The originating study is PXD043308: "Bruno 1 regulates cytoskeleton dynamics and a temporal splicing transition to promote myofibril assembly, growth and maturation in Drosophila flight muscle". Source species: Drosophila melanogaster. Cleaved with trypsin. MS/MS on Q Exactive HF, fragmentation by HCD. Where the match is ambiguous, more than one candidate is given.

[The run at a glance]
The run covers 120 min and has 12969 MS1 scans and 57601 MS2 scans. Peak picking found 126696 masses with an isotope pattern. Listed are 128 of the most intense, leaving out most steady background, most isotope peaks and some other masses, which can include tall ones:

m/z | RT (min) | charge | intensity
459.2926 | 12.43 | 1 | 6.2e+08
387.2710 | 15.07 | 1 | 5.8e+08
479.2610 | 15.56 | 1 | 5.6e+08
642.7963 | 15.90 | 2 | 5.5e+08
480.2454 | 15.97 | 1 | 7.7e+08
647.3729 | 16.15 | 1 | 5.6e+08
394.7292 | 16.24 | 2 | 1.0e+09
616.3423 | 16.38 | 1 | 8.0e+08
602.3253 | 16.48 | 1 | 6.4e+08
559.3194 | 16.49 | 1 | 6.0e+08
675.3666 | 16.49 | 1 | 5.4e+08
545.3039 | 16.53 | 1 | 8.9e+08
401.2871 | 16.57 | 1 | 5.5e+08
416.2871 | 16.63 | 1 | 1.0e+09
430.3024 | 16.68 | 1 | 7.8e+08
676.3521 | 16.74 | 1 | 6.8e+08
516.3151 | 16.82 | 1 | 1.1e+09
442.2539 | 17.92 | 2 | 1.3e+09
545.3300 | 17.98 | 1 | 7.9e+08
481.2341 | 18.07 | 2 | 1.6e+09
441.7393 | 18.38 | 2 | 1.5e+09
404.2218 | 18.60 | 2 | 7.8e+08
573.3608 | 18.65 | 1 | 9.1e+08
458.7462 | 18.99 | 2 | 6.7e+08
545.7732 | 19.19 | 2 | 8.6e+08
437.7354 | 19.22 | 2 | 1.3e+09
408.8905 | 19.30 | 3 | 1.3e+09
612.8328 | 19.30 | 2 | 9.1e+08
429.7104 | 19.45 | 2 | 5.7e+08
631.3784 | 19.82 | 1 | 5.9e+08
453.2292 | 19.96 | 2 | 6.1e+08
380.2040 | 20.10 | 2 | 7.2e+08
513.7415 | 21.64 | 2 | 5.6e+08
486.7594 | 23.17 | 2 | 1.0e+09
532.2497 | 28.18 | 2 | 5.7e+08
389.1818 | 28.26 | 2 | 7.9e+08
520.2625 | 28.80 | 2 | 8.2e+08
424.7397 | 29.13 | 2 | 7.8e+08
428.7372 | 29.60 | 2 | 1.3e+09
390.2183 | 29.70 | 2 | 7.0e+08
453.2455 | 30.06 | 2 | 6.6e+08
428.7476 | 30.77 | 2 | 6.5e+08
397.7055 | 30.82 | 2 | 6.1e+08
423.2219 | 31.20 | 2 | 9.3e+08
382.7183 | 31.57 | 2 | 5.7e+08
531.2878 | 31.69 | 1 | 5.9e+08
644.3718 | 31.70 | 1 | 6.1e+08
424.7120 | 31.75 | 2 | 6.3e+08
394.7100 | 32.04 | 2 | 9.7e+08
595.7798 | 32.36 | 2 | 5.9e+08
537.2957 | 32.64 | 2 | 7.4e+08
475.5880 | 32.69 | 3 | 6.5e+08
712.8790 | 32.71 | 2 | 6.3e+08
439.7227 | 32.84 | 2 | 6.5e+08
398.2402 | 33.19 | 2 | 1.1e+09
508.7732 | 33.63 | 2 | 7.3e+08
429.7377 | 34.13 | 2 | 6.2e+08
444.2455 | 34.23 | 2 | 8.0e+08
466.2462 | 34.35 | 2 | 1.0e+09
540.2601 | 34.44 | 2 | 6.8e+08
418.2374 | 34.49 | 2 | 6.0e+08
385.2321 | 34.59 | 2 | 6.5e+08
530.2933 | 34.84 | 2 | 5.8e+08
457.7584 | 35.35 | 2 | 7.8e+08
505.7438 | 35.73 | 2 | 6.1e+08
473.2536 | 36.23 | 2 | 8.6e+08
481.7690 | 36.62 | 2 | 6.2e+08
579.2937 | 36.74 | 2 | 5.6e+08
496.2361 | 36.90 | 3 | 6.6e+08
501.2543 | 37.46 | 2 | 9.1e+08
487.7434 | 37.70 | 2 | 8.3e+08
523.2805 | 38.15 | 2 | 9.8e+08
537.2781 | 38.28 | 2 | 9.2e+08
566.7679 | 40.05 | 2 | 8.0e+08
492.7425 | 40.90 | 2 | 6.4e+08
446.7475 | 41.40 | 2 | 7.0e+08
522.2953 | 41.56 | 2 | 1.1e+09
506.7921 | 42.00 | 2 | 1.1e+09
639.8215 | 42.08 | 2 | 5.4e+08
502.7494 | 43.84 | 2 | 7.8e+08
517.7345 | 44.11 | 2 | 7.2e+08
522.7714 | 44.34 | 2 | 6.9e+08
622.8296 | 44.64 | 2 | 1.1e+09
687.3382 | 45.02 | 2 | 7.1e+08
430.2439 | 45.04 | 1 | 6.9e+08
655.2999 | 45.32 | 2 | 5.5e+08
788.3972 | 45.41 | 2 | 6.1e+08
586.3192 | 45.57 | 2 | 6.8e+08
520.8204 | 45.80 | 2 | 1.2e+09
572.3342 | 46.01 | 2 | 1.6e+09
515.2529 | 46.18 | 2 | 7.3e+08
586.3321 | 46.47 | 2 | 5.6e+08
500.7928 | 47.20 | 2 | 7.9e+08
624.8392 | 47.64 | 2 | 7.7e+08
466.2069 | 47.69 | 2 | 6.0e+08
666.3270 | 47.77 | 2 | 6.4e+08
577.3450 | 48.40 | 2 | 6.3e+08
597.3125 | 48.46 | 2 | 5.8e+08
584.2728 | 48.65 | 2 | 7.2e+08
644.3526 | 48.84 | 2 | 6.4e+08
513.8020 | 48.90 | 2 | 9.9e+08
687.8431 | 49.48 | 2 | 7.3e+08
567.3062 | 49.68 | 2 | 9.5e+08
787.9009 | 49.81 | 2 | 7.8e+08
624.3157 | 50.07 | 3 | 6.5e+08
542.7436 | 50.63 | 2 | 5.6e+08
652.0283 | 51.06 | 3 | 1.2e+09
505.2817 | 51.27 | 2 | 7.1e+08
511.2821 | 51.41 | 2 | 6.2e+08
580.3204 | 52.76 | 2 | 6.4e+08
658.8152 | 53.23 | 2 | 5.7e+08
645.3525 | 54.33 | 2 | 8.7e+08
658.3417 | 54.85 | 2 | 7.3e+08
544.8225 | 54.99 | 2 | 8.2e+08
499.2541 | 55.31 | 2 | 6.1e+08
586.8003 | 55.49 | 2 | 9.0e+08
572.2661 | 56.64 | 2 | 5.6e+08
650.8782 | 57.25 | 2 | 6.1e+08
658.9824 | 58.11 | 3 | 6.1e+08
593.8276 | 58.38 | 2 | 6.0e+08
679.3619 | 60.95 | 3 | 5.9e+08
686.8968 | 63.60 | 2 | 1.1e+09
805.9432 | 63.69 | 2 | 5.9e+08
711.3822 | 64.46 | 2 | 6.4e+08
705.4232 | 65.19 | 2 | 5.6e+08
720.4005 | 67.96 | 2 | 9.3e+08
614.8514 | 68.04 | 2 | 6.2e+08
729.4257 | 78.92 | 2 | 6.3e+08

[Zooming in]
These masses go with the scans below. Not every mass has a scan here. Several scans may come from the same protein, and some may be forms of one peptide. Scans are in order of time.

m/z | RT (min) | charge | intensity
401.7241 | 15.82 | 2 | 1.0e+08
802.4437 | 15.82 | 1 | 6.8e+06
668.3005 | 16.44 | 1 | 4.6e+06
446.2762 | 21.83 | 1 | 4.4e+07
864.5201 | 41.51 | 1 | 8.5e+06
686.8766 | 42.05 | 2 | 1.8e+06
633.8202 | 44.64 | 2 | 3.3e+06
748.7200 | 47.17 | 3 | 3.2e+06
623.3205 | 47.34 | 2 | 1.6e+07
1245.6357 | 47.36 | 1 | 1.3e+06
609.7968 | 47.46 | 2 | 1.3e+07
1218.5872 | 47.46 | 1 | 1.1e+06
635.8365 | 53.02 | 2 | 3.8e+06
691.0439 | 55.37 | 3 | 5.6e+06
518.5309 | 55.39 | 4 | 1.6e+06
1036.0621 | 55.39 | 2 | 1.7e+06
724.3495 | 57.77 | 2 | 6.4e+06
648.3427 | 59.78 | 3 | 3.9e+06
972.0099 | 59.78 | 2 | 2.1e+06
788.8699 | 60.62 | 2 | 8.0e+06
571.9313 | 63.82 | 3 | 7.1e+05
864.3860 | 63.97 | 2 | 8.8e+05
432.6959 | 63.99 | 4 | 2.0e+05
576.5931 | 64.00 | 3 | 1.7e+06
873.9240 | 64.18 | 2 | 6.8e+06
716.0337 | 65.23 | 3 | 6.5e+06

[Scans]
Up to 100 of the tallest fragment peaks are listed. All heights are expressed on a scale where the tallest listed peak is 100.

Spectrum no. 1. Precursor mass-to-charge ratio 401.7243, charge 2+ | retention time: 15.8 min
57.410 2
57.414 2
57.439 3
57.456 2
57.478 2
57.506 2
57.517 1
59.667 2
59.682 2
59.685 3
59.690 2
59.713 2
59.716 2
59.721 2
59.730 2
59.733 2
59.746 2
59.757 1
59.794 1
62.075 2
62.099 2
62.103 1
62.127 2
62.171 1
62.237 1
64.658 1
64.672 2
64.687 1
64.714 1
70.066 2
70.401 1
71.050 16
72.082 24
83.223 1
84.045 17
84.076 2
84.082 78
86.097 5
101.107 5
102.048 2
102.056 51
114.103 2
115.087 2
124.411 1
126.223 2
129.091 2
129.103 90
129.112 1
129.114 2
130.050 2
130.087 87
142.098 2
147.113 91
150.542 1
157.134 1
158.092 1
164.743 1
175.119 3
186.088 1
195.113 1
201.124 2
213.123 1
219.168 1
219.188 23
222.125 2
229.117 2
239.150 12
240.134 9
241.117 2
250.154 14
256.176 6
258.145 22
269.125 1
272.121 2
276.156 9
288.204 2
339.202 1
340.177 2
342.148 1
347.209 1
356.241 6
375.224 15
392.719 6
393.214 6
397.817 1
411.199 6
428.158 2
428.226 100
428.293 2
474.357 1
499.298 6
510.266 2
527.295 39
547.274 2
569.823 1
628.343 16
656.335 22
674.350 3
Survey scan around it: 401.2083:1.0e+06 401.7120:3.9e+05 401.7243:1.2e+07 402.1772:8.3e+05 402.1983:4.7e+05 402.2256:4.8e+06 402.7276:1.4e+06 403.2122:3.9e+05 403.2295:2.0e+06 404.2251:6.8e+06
Best hit: VRGDVEK
Estimated confidence: 85%
Source protein: Myosin heavy chain, muscle (Mhc, P05661)
Assigned peaks: y1 (147.11), y2 (276.16), y3 (375.22), y5 (547.27), b2 (256.18), b4 (428.23), b5 (527.30), b6 (656.34), y1-H2O (129.10), y1-NH3 (130.09), y2-H2O (258.15), b2-NH3 (239.15), b4-NH3 (411.20), b5-NH3 (510.27), a5 (499.30), a6 (628.34), precursor-H2O^2 (392.72), precursor-NH3^2 (393.21), int. VE-CO (201.12), int. VE (229.12), immonium V (72.08), immonium E-H2O (84.05), immonium K-NH3 (84.08), immonium K (101.11), immonium E (102.06), immonium R (129.11)

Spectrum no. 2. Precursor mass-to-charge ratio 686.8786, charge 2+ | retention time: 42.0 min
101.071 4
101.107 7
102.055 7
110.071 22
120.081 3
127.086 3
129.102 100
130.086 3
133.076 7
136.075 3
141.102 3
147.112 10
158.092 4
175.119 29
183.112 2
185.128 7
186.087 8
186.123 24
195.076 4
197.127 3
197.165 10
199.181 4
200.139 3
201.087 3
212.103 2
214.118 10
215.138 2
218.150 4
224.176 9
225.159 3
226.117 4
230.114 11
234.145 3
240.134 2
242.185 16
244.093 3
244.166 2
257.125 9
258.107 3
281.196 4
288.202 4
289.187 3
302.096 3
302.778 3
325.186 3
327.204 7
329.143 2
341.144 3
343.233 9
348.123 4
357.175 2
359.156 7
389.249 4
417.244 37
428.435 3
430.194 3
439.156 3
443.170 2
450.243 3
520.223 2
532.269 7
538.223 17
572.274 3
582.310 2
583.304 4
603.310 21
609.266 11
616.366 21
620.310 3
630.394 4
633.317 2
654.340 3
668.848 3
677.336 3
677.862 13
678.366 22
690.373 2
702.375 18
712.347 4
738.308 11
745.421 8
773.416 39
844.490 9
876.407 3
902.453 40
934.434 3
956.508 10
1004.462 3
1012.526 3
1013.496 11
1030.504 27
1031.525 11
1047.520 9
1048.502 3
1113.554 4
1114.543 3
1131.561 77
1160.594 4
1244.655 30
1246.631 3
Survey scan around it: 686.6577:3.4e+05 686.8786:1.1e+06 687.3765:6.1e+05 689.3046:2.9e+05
Best hit: KLTQEAVADLER
Estimated confidence: 99%
Source protein: Myosin heavy chain, muscle (Mhc, P05661)
Assigned peaks: y1 (175.12), y3 (417.24), y4 (532.27), y5 (603.31), y6 (702.38), y7 (773.42), y8 (902.45), y9 (1030.50), y10 (1131.56), y11 (1244.66), b2 (242.19), b3 (343.23), b9 (956.51), y1-NH3 (158.09), y9-NH3 (1013.50), y10-H2O (1113.55), y10-NH3 (1114.54), b2-H2O (224.18), b2-NH3 (225.16), b5-NH3 (583.30), b6-NH3 (654.34), a1 (101.11), precursor-H2O^2 (677.86), precursor-NH3^2 (678.37), int. LT-H2O (197.13), int. EA (201.09), int. TQ-H2O (212.10), int. LT (215.14), int. TQ (230.11), int. QE (258.11), int. QEA (329.14), int. TQE-H2O (341.14), int. AVAD (357.18), int. TQE (359.16), int. TQEA (430.19), immonium Q (101.07), immonium E (102.06)

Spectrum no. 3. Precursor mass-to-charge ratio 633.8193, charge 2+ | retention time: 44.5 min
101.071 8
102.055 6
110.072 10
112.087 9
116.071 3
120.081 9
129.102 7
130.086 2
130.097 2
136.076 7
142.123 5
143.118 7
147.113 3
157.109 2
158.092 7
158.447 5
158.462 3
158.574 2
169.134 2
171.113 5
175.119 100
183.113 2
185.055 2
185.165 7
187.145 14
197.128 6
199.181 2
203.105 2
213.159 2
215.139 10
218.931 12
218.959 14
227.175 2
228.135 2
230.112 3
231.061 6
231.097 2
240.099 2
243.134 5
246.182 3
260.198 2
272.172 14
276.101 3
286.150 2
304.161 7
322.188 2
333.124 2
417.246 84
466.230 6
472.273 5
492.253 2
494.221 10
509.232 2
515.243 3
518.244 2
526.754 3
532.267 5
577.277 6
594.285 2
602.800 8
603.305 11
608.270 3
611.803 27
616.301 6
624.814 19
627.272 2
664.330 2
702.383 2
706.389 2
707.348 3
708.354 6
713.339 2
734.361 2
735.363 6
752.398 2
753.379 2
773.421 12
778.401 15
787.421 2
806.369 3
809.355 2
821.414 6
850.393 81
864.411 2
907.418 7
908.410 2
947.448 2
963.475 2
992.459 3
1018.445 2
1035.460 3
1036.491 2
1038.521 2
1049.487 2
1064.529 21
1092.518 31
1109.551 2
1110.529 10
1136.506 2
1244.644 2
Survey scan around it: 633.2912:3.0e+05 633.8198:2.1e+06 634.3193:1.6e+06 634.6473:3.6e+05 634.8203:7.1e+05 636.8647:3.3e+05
Against scan 2, this peptide measures about 106.12 Da lighter. Recurring here: scan 2's y1, y3, y4, y5, y6 and y7. Moved by the same mass: scan 2's b9 to 850.39 (b8 here).
Best hit: LTQEAVADLER + a sodium ion in place of a proton (+21.982 Da) (site open)
Estimated confidence: 90%
Source protein: Myosin heavy chain, muscle (Mhc, P05661)
Assigned peaks: y1 (175.12), y2 (304.16), y3 (417.25), y4 (532.27), y5 (603.31), y6 (702.38), y7 (773.42), y9^2 (526.75), y10^2 (577.28), b2 (215.14), b4 (494.22), b6 (664.33), b7 (735.36), b8 (850.39), b9 (963.48), b10 (1092.52), y1-H2O (157.11), y1-NH3 (158.09), y2-H2O (286.15), y4-NH3 (515.24), y8-NH3 (907.42), y9-NH3 (1035.46), y9-NH3^2 (518.24), y10-NH3 (1136.51), b2-H2O (197.13), a2 (187.15), a4 (466.23), a10 (1064.53), precursor-H2O^2 (624.81), int. AV-CO (143.12), int. AV (171.11), int. TQ (230.11), int. LE (243.13), immonium Q (101.07), immonium E (102.06), immonium R-NH3 (112.09)

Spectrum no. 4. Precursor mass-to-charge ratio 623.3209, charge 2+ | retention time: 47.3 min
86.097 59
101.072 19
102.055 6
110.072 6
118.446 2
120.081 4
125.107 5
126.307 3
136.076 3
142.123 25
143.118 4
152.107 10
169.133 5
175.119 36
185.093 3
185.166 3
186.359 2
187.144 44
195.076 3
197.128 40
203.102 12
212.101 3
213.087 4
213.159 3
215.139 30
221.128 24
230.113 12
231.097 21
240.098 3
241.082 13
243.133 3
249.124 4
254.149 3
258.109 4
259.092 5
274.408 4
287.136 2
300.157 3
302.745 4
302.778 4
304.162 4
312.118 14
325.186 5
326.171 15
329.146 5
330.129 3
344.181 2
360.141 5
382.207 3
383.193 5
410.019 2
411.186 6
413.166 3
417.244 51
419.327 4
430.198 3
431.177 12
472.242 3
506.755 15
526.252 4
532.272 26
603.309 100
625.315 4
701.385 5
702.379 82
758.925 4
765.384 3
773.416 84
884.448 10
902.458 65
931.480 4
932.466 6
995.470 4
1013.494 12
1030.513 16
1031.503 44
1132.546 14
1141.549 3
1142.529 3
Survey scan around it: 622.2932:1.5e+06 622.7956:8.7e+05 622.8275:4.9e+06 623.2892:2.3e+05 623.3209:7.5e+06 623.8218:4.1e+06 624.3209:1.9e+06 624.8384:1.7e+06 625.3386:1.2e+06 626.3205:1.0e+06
Relative to scan 3, the neutral mass is about 21.00 Da lighter. Recurring here: scan 3's b2, y1, y2, y3, y4, y5, y6 and y7.
Best hit: LTQ[+0.9840]EAVADLER
Estimated confidence: 99%
Source protein: Myosin heavy chain, muscle (Mhc, P05661)
Assigned peaks: y1 (175.12), y2 (304.16), y3 (417.24), y4 (532.27), y5 (603.31), y6 (702.38), y7 (773.42), y8 (902.46), y9 (1031.50), y10 (1132.55), b2 (215.14), b3 (344.18), y2-NH3 (287.14), y8-H2O (884.45), y9-H2O (1013.49), b2-H2O (197.13), b3-H2O (326.17), b5-H2O (526.25), b6-H2O (625.32), a2 (187.14), int. TQ[+0.9840]-CO (203.10), int. TQ[+0.9840]-H2O (213.09), int. TQ[+0.9840] (231.10), int. Q[+0.9840]E-H2O (241.08), int. LE (243.13), int. Q[+0.9840]E (259.09), int. EAV (300.16), int. Q[+0.9840]EA-H2O (312.12), int. Q[+0.9840]EA (330.13), int. TQ[+0.9840]E (360.14), int. TQ[+0.9840]EA (431.18), immonium L/I (86.10), immonium E (102.06)

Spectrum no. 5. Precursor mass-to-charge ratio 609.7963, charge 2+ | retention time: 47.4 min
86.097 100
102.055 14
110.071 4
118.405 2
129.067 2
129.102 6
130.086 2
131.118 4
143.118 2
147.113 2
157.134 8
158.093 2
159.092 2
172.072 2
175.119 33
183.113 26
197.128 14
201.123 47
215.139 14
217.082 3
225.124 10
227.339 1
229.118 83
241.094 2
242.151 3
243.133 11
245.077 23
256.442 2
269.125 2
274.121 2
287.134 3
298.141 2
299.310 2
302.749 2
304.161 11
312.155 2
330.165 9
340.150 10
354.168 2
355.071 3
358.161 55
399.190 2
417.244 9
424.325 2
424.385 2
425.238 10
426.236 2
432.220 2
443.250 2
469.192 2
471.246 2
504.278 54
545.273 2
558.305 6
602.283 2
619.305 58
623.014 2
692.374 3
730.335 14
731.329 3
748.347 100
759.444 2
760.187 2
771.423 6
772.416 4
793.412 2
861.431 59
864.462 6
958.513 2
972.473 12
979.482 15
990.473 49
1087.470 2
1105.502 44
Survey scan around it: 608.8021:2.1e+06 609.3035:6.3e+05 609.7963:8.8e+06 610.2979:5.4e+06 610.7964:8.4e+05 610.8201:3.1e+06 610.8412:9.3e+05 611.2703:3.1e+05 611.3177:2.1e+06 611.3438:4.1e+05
Best hit: LDELEDSLER
Estimated confidence: 99%
Source protein: Myosin heavy chain, muscle (Mhc, P05661)
Assigned peaks: y1 (175.12), y2 (304.16), y3 (417.24), y4 (504.28), y5 (619.31), y6 (748.35), y7 (861.43), y8 (990.47), y9 (1105.50), b2 (229.12), b3 (358.16), b4 (471.25), y1-NH3 (158.09), y2-NH3 (287.13), y5-NH3 (602.28), y6-H2O (730.34), b3-H2O (340.15), a2 (201.12), a3 (330.17), a4 (443.25), int. EL-CO (215.14), int. DE-CO (217.08), int. EL-H2O (225.12), int. EL (243.13), int. DE (245.08), immonium L/I (86.10), immonium E (102.06)

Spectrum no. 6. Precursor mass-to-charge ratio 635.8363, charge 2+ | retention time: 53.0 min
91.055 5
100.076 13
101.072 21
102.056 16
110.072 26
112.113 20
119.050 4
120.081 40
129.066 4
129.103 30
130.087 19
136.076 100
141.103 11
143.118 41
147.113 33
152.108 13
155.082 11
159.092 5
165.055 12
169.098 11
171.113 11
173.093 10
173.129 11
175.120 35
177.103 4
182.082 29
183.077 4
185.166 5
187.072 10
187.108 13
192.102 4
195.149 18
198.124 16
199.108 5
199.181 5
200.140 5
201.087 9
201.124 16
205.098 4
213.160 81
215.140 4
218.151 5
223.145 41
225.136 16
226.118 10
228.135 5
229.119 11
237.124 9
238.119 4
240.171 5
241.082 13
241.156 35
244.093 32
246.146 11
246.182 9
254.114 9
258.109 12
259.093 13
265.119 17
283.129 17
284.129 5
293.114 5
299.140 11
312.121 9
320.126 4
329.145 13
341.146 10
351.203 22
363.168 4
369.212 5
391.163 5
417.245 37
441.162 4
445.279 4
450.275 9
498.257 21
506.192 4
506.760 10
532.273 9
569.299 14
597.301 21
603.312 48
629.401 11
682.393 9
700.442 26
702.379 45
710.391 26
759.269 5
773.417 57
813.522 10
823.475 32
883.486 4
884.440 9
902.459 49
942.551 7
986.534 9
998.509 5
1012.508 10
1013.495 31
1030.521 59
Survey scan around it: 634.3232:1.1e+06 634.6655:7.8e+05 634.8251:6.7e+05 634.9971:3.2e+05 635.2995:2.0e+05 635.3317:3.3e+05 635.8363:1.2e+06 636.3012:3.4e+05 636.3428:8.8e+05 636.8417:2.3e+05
Compared with scan 3, the neutral mass is about 4.03 Da heavier. Shared peaks include that scan's y1, y3, y4, y5, y6 and y7. Shifted by that mass: that scan's b4 to 498.26.
Best hit: [+26.0157]-LTQEAVADLER
Estimated confidence: 85%
Source protein: Myosin heavy chain, muscle (Mhc, P05661)
Assigned peaks: y1 (175.12), y3 (417.25), y4 (532.27), y5 (603.31), y6 (702.38), y7 (773.42), y8 (902.46), y9 (1030.52), b2 (241.16), b3 (369.21), b4 (498.26), b5 (569.30), y9-H2O (1012.51), y9-NH3 (1013.50), y9-H2O^2 (506.76), b2-H2O (223.15), b3-H2O (351.20), a1 (112.11), a2 (213.16), int. QEA (329.15), immonium Q (101.07), immonium E (102.06)

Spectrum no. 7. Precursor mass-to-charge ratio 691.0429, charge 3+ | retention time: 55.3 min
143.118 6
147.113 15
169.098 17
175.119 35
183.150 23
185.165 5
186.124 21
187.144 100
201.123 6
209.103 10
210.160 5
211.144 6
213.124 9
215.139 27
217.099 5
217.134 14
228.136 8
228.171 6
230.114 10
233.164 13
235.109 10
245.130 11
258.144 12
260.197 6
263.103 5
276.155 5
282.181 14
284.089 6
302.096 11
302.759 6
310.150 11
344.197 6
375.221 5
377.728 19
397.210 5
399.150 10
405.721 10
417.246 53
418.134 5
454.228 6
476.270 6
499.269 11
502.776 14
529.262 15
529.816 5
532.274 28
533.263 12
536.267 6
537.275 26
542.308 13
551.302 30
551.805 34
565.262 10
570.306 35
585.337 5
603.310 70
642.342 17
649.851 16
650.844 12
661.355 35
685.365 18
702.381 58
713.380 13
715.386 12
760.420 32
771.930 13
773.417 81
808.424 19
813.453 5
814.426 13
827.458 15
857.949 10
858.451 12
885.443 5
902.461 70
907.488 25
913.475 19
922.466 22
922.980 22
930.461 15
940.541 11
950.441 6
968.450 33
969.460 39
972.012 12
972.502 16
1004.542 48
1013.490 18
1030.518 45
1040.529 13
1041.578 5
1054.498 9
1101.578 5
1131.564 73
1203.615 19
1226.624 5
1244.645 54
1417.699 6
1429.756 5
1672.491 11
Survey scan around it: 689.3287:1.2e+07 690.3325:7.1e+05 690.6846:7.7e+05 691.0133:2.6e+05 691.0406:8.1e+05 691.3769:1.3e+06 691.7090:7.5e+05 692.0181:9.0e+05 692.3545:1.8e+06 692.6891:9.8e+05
Against scan 2, this peptide measures about 698.36 Da heavier. Recurring here: scan 2's y4, y5, y6, y7, y8, y9, y10 and y11. Moved by the same mass: scan 2's b2 to 940.54 (b8 here), b3 to 1041.58 (b9 here).
Best hit: KVEGDLK[+57.0215]LTQEAVADLER
Estimated confidence: 90%
Source protein: Myosin heavy chain, muscle (Mhc, P05661)
Assigned peaks: y1 (175.12), y3 (417.25), y4 (532.27), y5 (603.31), y6 (702.38), y7 (773.42), y8 (902.46), y9 (1030.52), y10 (1131.56), y11 (1244.65), y12 (1429.76), y12^2 (715.39), y13^2 (771.93), y15^2 (857.95), y16^2 (922.47), y17^2 (972.01), b2 (228.17), b5 (529.26), b6 (642.34), b7 (827.46), b8 (940.54), b9 (1041.58), b10^2 (585.34), b11^2 (649.85), b12^2 (685.37), y8-NH3 (885.44), y9-NH3 (1013.49), y11-H2O (1226.62), y16-H2O^2 (913.48), b2-H2O (210.16), b2-NH3 (211.14), b4-NH3 (397.21), b7-NH3^2 (405.72), int. LT-CO (187.14), int. LT (215.14), int. TQ (230.11), int. EGD-H2O (284.09), int. EGD (302.10), y15^2+i (858.45)

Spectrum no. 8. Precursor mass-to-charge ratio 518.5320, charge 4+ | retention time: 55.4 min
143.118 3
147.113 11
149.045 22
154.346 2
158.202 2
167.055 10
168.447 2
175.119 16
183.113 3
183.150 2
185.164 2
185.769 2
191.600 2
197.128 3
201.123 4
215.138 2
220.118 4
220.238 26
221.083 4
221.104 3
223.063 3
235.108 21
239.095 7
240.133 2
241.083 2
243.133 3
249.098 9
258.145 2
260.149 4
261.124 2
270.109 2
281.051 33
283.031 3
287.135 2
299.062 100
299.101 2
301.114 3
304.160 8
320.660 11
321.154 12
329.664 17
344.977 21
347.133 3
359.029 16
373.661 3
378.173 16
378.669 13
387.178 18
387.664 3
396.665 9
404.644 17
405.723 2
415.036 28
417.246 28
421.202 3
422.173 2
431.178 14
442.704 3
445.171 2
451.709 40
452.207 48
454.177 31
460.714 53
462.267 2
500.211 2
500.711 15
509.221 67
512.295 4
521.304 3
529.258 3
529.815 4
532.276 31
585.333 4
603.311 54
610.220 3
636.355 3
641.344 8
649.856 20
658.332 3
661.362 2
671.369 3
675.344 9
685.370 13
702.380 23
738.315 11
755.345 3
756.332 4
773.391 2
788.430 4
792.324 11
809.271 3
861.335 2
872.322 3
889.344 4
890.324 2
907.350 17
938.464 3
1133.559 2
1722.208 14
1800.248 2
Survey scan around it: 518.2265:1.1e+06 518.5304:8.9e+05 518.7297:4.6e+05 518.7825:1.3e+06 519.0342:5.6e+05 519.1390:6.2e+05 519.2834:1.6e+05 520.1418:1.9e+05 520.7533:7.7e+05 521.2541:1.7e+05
Same neutral mass as scan 7, in a different charge state and at about the same time. The peaks in common include that scan's b10^2, b11^2, b12^2, y1, y3, y4, y5 and y6.
Best hit: KVEGDLK[+57.0215]LTQEAVADLER
Estimated confidence: 60%
Next best: K[+57.0215]VEGDLKLTQEAVADLER (5%)
Source protein: Myosin heavy chain, muscle (Mhc, P05661), if the peptide is right
Assigned peaks, assuming the first: y1 (175.12), y2 (304.16), y3 (417.25), y4 (532.28), y5 (603.31), y6 (702.38), b5 (529.26), b9^2 (521.30), b10^2 (585.33), b11^2 (649.86), b12^2 (685.37), y2-NH3 (287.14), b7-NH3^2 (405.72), b8-NH3^2 (462.27), b9-H2O^2 (512.30), b11-NH3^2 (641.34)

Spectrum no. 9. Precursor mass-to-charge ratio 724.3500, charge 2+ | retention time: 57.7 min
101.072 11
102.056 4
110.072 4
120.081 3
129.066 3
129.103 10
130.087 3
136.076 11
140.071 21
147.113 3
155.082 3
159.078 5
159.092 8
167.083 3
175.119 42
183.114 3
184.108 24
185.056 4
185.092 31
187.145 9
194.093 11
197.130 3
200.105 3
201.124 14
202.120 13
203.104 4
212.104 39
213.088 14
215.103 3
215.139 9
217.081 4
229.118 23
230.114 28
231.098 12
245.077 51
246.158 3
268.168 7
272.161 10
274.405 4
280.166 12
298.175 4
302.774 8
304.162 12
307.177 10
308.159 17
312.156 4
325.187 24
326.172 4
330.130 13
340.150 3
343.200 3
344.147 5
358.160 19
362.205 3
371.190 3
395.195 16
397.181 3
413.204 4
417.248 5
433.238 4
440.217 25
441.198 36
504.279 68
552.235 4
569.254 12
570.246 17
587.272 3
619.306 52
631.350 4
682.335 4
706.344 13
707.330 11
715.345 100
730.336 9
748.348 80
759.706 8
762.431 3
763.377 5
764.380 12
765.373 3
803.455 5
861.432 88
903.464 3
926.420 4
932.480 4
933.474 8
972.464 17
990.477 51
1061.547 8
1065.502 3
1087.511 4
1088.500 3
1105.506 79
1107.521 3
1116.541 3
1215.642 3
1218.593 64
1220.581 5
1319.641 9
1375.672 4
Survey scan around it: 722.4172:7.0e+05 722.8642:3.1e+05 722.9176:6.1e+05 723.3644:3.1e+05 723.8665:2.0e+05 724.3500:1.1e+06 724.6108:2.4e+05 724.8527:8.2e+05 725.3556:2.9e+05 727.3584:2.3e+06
Compared with scan 5, this peptide measures about 229.11 Da heavier. Recurring here: that scan's y2, y3, y4, y5, y6, y7, y8 and y9. Moved by the same mass: scan 5's b3 to 587.27 (b5 here).
Best hit: QTLDELEDSLER
Estimated confidence: 99%
Source protein: Myosin heavy chain, muscle (Mhc, P05661)
Assigned peaks: y1 (175.12), y2 (304.16), y3 (417.25), y4 (504.28), y5 (619.31), y6 (748.35), y7 (861.43), y8 (990.48), y9 (1105.51), y10 (1218.59), y11 (1319.64), b2 (230.11), b3 (343.20), b5 (587.27), y6-H2O (730.34), y8-H2O (972.46), y9-H2O (1087.51), b2-H2O (212.10), b2-NH3 (213.09), b3-H2O (325.19), b3-NH3 (326.17), b4-H2O (440.22), b4-NH3 (441.20), b5-H2O (569.25), b5-NH3 (570.25), b6-H2O (682.34), b8-H2O (926.42), a1 (101.07), a2 (202.12), precursor-H2O^2 (715.35), int. SL-H2O (183.11), int. TL-CO (187.15), int. TL-H2O (197.13), int. SL (201.12), int. TL (215.14), int. DE-CO (217.08), int. LD (229.12), int. DE (245.08), int. LDE-H2O (340.15), int. LDE (358.16), immonium E (102.06)

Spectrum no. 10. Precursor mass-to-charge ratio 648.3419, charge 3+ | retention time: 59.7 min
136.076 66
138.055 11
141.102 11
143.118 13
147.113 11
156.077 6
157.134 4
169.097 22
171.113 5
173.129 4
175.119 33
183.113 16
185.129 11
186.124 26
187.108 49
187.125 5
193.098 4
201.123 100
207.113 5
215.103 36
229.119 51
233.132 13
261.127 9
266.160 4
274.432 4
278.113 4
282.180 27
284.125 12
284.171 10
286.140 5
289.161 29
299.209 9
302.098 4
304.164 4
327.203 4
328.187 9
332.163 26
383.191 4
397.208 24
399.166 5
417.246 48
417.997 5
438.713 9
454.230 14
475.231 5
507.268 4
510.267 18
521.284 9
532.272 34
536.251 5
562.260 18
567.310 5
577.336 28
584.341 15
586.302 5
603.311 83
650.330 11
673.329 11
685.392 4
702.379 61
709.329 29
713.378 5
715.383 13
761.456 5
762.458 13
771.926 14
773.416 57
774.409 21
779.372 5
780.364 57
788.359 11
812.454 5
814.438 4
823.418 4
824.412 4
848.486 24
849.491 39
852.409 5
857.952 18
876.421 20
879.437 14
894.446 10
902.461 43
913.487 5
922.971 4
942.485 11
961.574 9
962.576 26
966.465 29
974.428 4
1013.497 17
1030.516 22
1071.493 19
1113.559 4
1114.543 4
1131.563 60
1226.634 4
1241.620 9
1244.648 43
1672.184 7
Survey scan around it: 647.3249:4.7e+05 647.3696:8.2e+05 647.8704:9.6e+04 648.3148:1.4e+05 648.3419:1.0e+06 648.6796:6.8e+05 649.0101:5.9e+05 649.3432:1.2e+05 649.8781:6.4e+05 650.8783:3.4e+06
Relative to scan 7, the neutral mass is about 128.10 Da lighter. Recurring here: scan 7's y7, y8, y9, y10, y11, y12^2, y13^2 and y15^2. Moved by the same mass, divided by the ion's charge: scan 7's b8 to 812.45 (b7 here), b10^2 to 521.28 (b9^2 here).
Best hit: VEGDLK[+57.0215]LTQEAVADLER
Estimated confidence: 90%
Source protein: Myosin heavy chain, muscle (Mhc, P05661)
Assigned peaks: y1 (175.12), y2 (304.16), y3 (417.25), y4 (532.27), y5 (603.31), y6 (702.38), y7 (773.42), y8 (902.46), y9 (1030.52), y10 (1131.56), y11 (1244.65), y12^2 (715.38), y13^2 (771.93), y15^2 (857.95), b2 (229.12), b3 (286.14), b7 (812.45), b9^2 (521.28), y9-NH3 (1013.50), y10-H2O (1113.56), y10-NH3 (1114.54), y11-H2O (1226.63), a2 (201.12), int. AV-CO (143.12), int. AV (171.11), int. LK[+57.0215] (299.21), int. EGD (302.10)

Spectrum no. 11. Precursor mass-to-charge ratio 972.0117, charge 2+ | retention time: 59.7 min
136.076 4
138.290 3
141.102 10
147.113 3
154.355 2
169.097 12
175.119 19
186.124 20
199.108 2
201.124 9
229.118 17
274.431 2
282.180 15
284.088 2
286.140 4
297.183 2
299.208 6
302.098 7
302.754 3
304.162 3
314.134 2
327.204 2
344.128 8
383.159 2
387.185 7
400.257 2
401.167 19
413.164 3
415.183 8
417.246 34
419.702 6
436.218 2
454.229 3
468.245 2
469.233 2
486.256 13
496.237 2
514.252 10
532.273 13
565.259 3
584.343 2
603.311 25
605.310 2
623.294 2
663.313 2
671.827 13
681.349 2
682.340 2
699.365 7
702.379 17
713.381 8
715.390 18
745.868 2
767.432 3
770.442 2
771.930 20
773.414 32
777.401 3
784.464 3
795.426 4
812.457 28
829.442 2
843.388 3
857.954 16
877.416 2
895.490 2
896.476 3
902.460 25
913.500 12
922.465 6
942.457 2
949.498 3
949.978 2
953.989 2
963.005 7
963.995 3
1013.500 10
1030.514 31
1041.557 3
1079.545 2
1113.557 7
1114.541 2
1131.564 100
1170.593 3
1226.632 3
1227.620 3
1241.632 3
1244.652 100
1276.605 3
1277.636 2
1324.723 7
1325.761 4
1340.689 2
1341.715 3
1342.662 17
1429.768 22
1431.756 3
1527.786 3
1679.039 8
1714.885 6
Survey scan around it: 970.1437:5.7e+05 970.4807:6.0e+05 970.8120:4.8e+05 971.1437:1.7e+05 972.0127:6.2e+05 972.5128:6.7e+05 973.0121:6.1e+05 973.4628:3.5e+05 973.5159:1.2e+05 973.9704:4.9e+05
The same neutral mass as scan 10, in a different charge state and at about the same time. The peaks in common include that scan's y7, y8, y9, y10, y11, y12^2, y13^2 and y15^2.
Best hit: VEGDLK[+57.0215]LTQEAVADLER
Estimated confidence: 90%
Source protein: Myosin heavy chain, muscle (Mhc, P05661)
Assigned peaks: y1 (175.12), y2 (304.16), y3 (417.25), y4 (532.27), y5 (603.31), y6 (702.38), y7 (773.41), y8 (902.46), y9 (1030.51), y10 (1131.56), y11 (1244.65), y12 (1429.77), y12^2 (715.39), y13^2 (771.93), y14^2 (829.44), y15 (1714.89), y15^2 (857.95), y16^2 (922.47), b2 (229.12), b3 (286.14), b4 (401.17), b5 (514.25), b6 (699.37), b7 (812.46), b8 (913.50), b9 (1041.56), b10 (1170.59), b11 (1241.63), y9-NH3 (1013.50), y10-H2O (1113.56), y10-NH3 (1114.54), y11-H2O (1226.63), y11-NH3 (1227.62), b4-H2O (383.16), b5-H2O (496.24), b6-H2O (681.35), b6-NH3 (682.34), b7-NH3 (795.43), b8-H2O (895.49), b8-NH3 (896.48), a2 (201.12), a5 (486.26), precursor-H2O^2 (963.01), int. EGD-H2O (284.09), int. LK[+57.0215] (299.21), int. EGD (302.10), int. K[+57.0215]LT (400.26), int. EGDL (415.18)

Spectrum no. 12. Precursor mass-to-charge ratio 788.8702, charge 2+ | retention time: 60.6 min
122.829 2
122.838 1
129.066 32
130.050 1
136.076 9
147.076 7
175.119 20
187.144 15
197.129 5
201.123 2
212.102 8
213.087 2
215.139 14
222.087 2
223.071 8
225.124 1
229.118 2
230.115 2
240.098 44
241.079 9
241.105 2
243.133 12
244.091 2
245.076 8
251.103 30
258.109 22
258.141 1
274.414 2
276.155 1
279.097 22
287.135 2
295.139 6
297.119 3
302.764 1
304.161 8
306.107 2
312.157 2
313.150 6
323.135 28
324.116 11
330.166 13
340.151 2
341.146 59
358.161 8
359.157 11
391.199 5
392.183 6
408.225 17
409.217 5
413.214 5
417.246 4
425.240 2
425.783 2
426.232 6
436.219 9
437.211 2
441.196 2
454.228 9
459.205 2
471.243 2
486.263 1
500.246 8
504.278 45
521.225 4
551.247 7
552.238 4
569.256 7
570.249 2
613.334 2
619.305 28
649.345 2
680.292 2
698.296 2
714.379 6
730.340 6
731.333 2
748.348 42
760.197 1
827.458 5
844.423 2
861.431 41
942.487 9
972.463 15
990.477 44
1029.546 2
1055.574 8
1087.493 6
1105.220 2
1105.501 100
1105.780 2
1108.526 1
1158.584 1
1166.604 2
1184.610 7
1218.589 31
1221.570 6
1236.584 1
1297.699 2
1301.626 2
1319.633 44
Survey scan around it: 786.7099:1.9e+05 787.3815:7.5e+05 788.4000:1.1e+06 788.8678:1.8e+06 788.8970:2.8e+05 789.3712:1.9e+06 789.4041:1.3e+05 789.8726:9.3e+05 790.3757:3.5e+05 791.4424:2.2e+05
Relative to scan 9, the neutral mass is about 129.04 Da heavier. The peaks in common include scan 9's y4, y5, y6, y7, y8, y9, y10 and y11. Shifted by that mass: that scan's b2 to 359.16 (b3 here).
Best hit: EQTLDELEDSLER
Estimated confidence: 99%
Source protein: Myosin heavy chain, muscle (Mhc, P05661)
Assigned peaks: y1 (175.12), y2 (304.16), y3 (417.25), y4 (504.28), y5 (619.31), y6 (748.35), y7 (861.43), y8 (990.48), y9 (1105.50), y10 (1218.59), y11 (1319.63), b2 (258.11), b3 (359.16), y2-NH3 (287.14), y4-H2O (486.26), y6-H2O (730.34), y8-H2O (972.46), y9-H2O (1087.49), y11-H2O (1301.63), b2-H2O (240.10), b3-H2O (341.15), b4-H2O (454.23), b5-H2O (569.26), b6-H2O (698.30), a2 (230.12), int. TL-CO (187.14), int. TL-H2O (197.13), int. SL (201.12), int. TL (215.14), int. EL-H2O (225.12), int. LD (229.12), int. EL (243.13), int. DE (245.08), int. TLD-H2O (312.16), int. TLD (330.17), int. LDE-H2O (340.15), int. LDE (358.16), int. LDEL (471.24)

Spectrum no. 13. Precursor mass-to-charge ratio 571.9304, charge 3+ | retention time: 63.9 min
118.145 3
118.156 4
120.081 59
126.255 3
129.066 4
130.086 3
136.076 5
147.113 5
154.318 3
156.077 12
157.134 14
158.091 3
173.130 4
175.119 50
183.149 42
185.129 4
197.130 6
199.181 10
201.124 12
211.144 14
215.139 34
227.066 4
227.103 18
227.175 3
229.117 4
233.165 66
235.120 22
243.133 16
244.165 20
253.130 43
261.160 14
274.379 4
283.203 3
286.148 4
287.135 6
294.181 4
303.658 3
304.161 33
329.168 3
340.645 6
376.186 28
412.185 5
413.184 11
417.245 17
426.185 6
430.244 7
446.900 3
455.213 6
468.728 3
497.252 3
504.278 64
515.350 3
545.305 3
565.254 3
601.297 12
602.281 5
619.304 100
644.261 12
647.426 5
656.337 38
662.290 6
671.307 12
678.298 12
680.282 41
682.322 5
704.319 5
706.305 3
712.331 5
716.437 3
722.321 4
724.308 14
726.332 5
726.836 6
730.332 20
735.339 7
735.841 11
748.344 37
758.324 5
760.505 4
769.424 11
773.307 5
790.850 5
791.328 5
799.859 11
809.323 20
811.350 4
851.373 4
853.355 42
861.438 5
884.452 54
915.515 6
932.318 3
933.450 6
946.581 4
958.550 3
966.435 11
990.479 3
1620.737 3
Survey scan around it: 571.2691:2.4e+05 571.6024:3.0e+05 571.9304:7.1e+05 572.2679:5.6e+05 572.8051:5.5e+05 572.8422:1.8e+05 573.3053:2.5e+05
Compared with scan 12, the neutral mass is about 137.04 Da heavier. Shared peaks include scan 12's y1, y2, y3, y4, y5, y6, y7 and y8.
Best hit: LEQTLDELEDSLER with an aluminium ion in place of three protons (+23.958 Da) (unlocalised)
Estimated confidence: 90%
Source protein: Myosin heavy chain, muscle (Mhc, P05661)
Assigned peaks: y1 (175.12), y2 (304.16), y3 (417.25), y4 (504.28), y5 (619.30), y6 (748.34), y7 (861.44), y8 (990.48), b2 (243.13), b6 (724.31), b7 (853.36), b8 (966.44), y1-NH3 (158.09), y2-H2O (286.15), y2-NH3 (287.14), y5-H2O (601.30), y5-NH3 (602.28), y6-H2O (730.33), b4-NH3 (455.21), a2 (215.14)

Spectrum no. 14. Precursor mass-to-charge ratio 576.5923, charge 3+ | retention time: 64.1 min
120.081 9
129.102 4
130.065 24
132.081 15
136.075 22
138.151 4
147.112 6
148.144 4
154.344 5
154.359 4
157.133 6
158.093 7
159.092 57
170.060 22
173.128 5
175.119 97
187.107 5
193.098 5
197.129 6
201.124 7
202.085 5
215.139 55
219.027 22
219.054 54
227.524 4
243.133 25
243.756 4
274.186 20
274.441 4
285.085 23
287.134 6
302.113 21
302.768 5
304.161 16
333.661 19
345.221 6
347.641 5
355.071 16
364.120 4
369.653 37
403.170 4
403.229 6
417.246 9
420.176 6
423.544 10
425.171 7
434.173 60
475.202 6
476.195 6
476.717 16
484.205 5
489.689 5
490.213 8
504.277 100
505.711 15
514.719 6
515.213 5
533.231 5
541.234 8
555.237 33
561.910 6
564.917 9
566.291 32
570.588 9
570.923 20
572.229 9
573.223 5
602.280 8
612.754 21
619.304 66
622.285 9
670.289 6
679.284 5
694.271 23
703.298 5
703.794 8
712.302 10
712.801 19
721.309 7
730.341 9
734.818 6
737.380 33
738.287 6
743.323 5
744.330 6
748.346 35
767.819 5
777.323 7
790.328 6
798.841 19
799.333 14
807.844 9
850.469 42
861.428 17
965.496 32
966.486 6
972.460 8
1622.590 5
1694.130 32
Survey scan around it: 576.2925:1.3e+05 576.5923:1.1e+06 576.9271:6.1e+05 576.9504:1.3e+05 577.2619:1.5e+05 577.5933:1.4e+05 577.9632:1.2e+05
Against scan 13, this peptide measures about 13.99 Da heavier. Recurring here: scan 13's b2, y1, y2, y3, y4, y5, y6 and y7.
Best hit: LEQTLDELEDSLER with a calcium ion in place of two protons (+37.947 Da) (unlocalised)
Estimated confidence: 90%
Source protein: Myosin heavy chain, muscle (Mhc, P05661)
Assigned peaks: y1 (175.12), y2 (304.16), y3 (417.25), y4 (504.28), y5 (619.30), y6 (748.35), y7 (861.43), y9^2 (572.23), y12^2 (743.32), y13^2 (807.84), b2 (243.13), y1-NH3 (158.09), y2-NH3 (287.13), y5-NH3 (602.28), y6-H2O (730.34), y8-H2O (972.46), y11-H2O^2 (670.29), y13-H2O^2 (798.84), y13-NH3^2 (799.33), a2 (215.14), precursor-H2O^3 (570.59)

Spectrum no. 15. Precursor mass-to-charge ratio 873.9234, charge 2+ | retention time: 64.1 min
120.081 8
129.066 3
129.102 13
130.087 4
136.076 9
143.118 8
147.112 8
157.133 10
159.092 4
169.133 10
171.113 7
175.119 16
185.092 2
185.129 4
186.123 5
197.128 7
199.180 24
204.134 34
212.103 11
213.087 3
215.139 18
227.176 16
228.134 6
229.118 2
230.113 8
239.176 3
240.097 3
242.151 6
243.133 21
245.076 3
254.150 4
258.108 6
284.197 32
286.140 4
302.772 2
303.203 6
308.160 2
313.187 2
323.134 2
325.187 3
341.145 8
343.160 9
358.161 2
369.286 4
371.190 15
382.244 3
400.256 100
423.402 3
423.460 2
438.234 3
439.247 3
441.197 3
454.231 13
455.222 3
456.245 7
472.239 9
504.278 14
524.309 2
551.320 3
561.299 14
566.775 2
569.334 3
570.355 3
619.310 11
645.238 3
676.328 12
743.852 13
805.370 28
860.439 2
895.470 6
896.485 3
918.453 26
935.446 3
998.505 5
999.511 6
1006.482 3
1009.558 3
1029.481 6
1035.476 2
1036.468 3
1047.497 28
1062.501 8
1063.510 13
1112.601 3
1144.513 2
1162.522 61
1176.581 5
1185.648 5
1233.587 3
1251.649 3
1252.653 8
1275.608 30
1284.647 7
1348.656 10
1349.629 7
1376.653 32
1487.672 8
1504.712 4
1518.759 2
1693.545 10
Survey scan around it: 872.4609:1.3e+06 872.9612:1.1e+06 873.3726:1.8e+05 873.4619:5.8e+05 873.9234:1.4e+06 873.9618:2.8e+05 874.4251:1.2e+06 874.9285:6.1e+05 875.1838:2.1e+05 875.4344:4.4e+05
Best hit: LEQTLDELEDSLE[+57.0215]R
Estimated confidence: 40%
Next best: LEQTLDELE[+57.0215]DSLER (20%); LEQTLDELED[+57.0215]SLER (10%)
Source protein: Myosin heavy chain, muscle (Mhc, P05661), if the peptide is right
Assigned peaks, assuming the first: y1 (175.12), y4 (561.30), y5 (676.33), y6 (805.37), y7 (918.45), y8 (1047.50), y9 (1162.52), y10 (1275.61), y11 (1376.65), y12 (1504.71), b2 (243.13), b3 (371.19), b4 (472.24), y8-H2O (1029.48), y9-H2O (1144.51), y12-NH3 (1487.67), y12-H2O^2 (743.85), b4-H2O (454.23), a2 (215.14), int. LDE (358.16)

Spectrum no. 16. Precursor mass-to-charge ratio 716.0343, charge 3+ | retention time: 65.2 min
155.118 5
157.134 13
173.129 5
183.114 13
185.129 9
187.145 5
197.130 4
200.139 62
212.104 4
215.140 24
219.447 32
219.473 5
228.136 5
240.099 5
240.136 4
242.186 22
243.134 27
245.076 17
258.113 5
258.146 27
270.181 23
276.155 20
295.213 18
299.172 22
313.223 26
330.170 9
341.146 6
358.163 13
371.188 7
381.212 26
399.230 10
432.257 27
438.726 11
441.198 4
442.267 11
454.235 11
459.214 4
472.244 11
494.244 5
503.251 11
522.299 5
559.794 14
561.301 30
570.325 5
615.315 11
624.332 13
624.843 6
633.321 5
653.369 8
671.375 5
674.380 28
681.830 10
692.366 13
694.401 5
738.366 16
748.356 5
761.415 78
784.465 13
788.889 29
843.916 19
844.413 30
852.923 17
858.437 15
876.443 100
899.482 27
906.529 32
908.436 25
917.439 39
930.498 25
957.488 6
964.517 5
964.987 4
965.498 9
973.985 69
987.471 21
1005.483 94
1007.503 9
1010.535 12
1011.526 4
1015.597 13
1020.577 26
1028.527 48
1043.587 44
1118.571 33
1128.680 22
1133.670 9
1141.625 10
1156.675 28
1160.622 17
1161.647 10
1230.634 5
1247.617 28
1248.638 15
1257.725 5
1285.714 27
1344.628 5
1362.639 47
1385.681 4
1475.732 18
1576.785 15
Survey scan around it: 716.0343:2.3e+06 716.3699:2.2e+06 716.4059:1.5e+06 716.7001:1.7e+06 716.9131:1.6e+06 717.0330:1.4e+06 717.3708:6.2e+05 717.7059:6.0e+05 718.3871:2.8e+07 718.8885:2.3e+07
Best hit: AKLEQTLDELEDSLEREK
Estimated confidence: 99%
Source protein: Myosin heavy chain, muscle (Mhc, P05661)
Assigned peaks: y2 (276.16), y3 (432.26), y4 (561.30), y5 (674.38), y6 (761.42), y6^2 (381.21), y7 (876.44), y7^2 (438.73), y8 (1005.48), y8^2 (503.25), y9 (1118.57), y9^2 (559.79), y10 (1247.62), y11 (1362.64), y11^2 (681.83), y12 (1475.73), y12^2 (738.37), y13 (1576.79), y13^2 (788.89), y14^2 (852.92), y15^2 (917.44), y16^2 (973.99), b2 (200.14), b3 (313.22), b4 (442.27), b5 (570.33), b6 (671.38), b7 (784.47), b8 (899.48), b9 (1028.53), b10 (1141.63), b12 (1385.68), y2-H2O (258.15), y7-H2O (858.44), y8-H2O (987.47), y8-H2O^2 (494.24), y10-H2O^2 (615.32), y11-H2O (1344.63), y14-H2O^2 (843.92), y14-NH3^2 (844.41), y15-H2O^2 (908.44), y16-H2O^2 (964.99), b2-NH3 (183.11), b3-H2O (295.21), b6-H2O (653.37), int. TL-CO (187.15), int. TL-H2O (197.13), int. TL (215.14), int. KL (242.19), int. LE (243.13), int. DE (245.08), int. LDE (358.16), int. LEQT (472.24)

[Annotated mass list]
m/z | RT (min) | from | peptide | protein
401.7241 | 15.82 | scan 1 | VRGDVEK | Mhc
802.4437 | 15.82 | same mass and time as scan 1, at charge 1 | VRGDVEK | Mhc
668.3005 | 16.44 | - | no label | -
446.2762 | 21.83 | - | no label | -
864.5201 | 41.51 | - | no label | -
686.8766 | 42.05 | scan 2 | KLTQEAVADLER | Mhc
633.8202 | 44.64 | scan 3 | LTQEAVADLER plus a sodium ion in place of a proton (+21.982 Da), site not determined | Mhc
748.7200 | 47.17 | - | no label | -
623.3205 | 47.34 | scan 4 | LTQ[+0.9840]EAVADLER | Mhc
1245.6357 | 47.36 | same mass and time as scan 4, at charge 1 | LTQ[+0.9840]EAVADLER | Mhc
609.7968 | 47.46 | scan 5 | LDELEDSLER | Mhc
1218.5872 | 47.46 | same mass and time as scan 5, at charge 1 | LDELEDSLER | Mhc
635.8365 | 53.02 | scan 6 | [+26.0157]-LTQEAVADLER | Mhc
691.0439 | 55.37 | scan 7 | KVEGDLK[+57.0215]LTQEAVADLER | Mhc
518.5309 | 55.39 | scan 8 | KVEGDLK[+57.0215]LTQEAVADLER (uncertain) | Mhc, if the peptide is right
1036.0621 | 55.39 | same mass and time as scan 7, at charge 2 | KVEGDLK[+57.0215]LTQEAVADLER | Mhc
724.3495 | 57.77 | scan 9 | QTLDELEDSLER | Mhc
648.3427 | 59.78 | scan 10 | VEGDLK[+57.0215]LTQEAVADLER | Mhc
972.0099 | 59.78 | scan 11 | VEGDLK[+57.0215]LTQEAVADLER | Mhc
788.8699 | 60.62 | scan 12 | EQTLDELEDSLER | Mhc
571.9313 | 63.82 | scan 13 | LEQTLDELEDSLER with an aluminium ion in place of three protons (+23.958 Da) (unlocalised) | Mhc
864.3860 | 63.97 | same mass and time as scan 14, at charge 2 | LEQTLDELEDSLER and a calcium ion in place of two protons (+37.947 Da), position not fixed by the fragments | Mhc
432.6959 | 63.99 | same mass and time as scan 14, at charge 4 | LEQTLDELEDSLER, carrying a calcium ion in place of two protons (+37.947 Da) at an undetermined site | Mhc
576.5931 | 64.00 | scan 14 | LEQTLDELEDSLER + a calcium ion in place of two protons (+37.947 Da) (site open) | Mhc
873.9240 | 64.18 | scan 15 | LEQTLDELEDSLE[+57.0215]R (only a guess) | Mhc, if the peptide is right
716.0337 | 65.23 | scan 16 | AKLEQTLDELEDSLEREK | Mhc

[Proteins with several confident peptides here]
- Scans 1, 2, 3, 4, 5, 6, 7, 9, 10, 11, 12, 13, 14 and 16: 10 peptides of Myosin heavy chain, muscle (Mhc, P05661). These scans cover residues 1024-1041, 1043-1049 and 1053-1070 of its 1962 residues. Scans 8 and 15 may belong here too.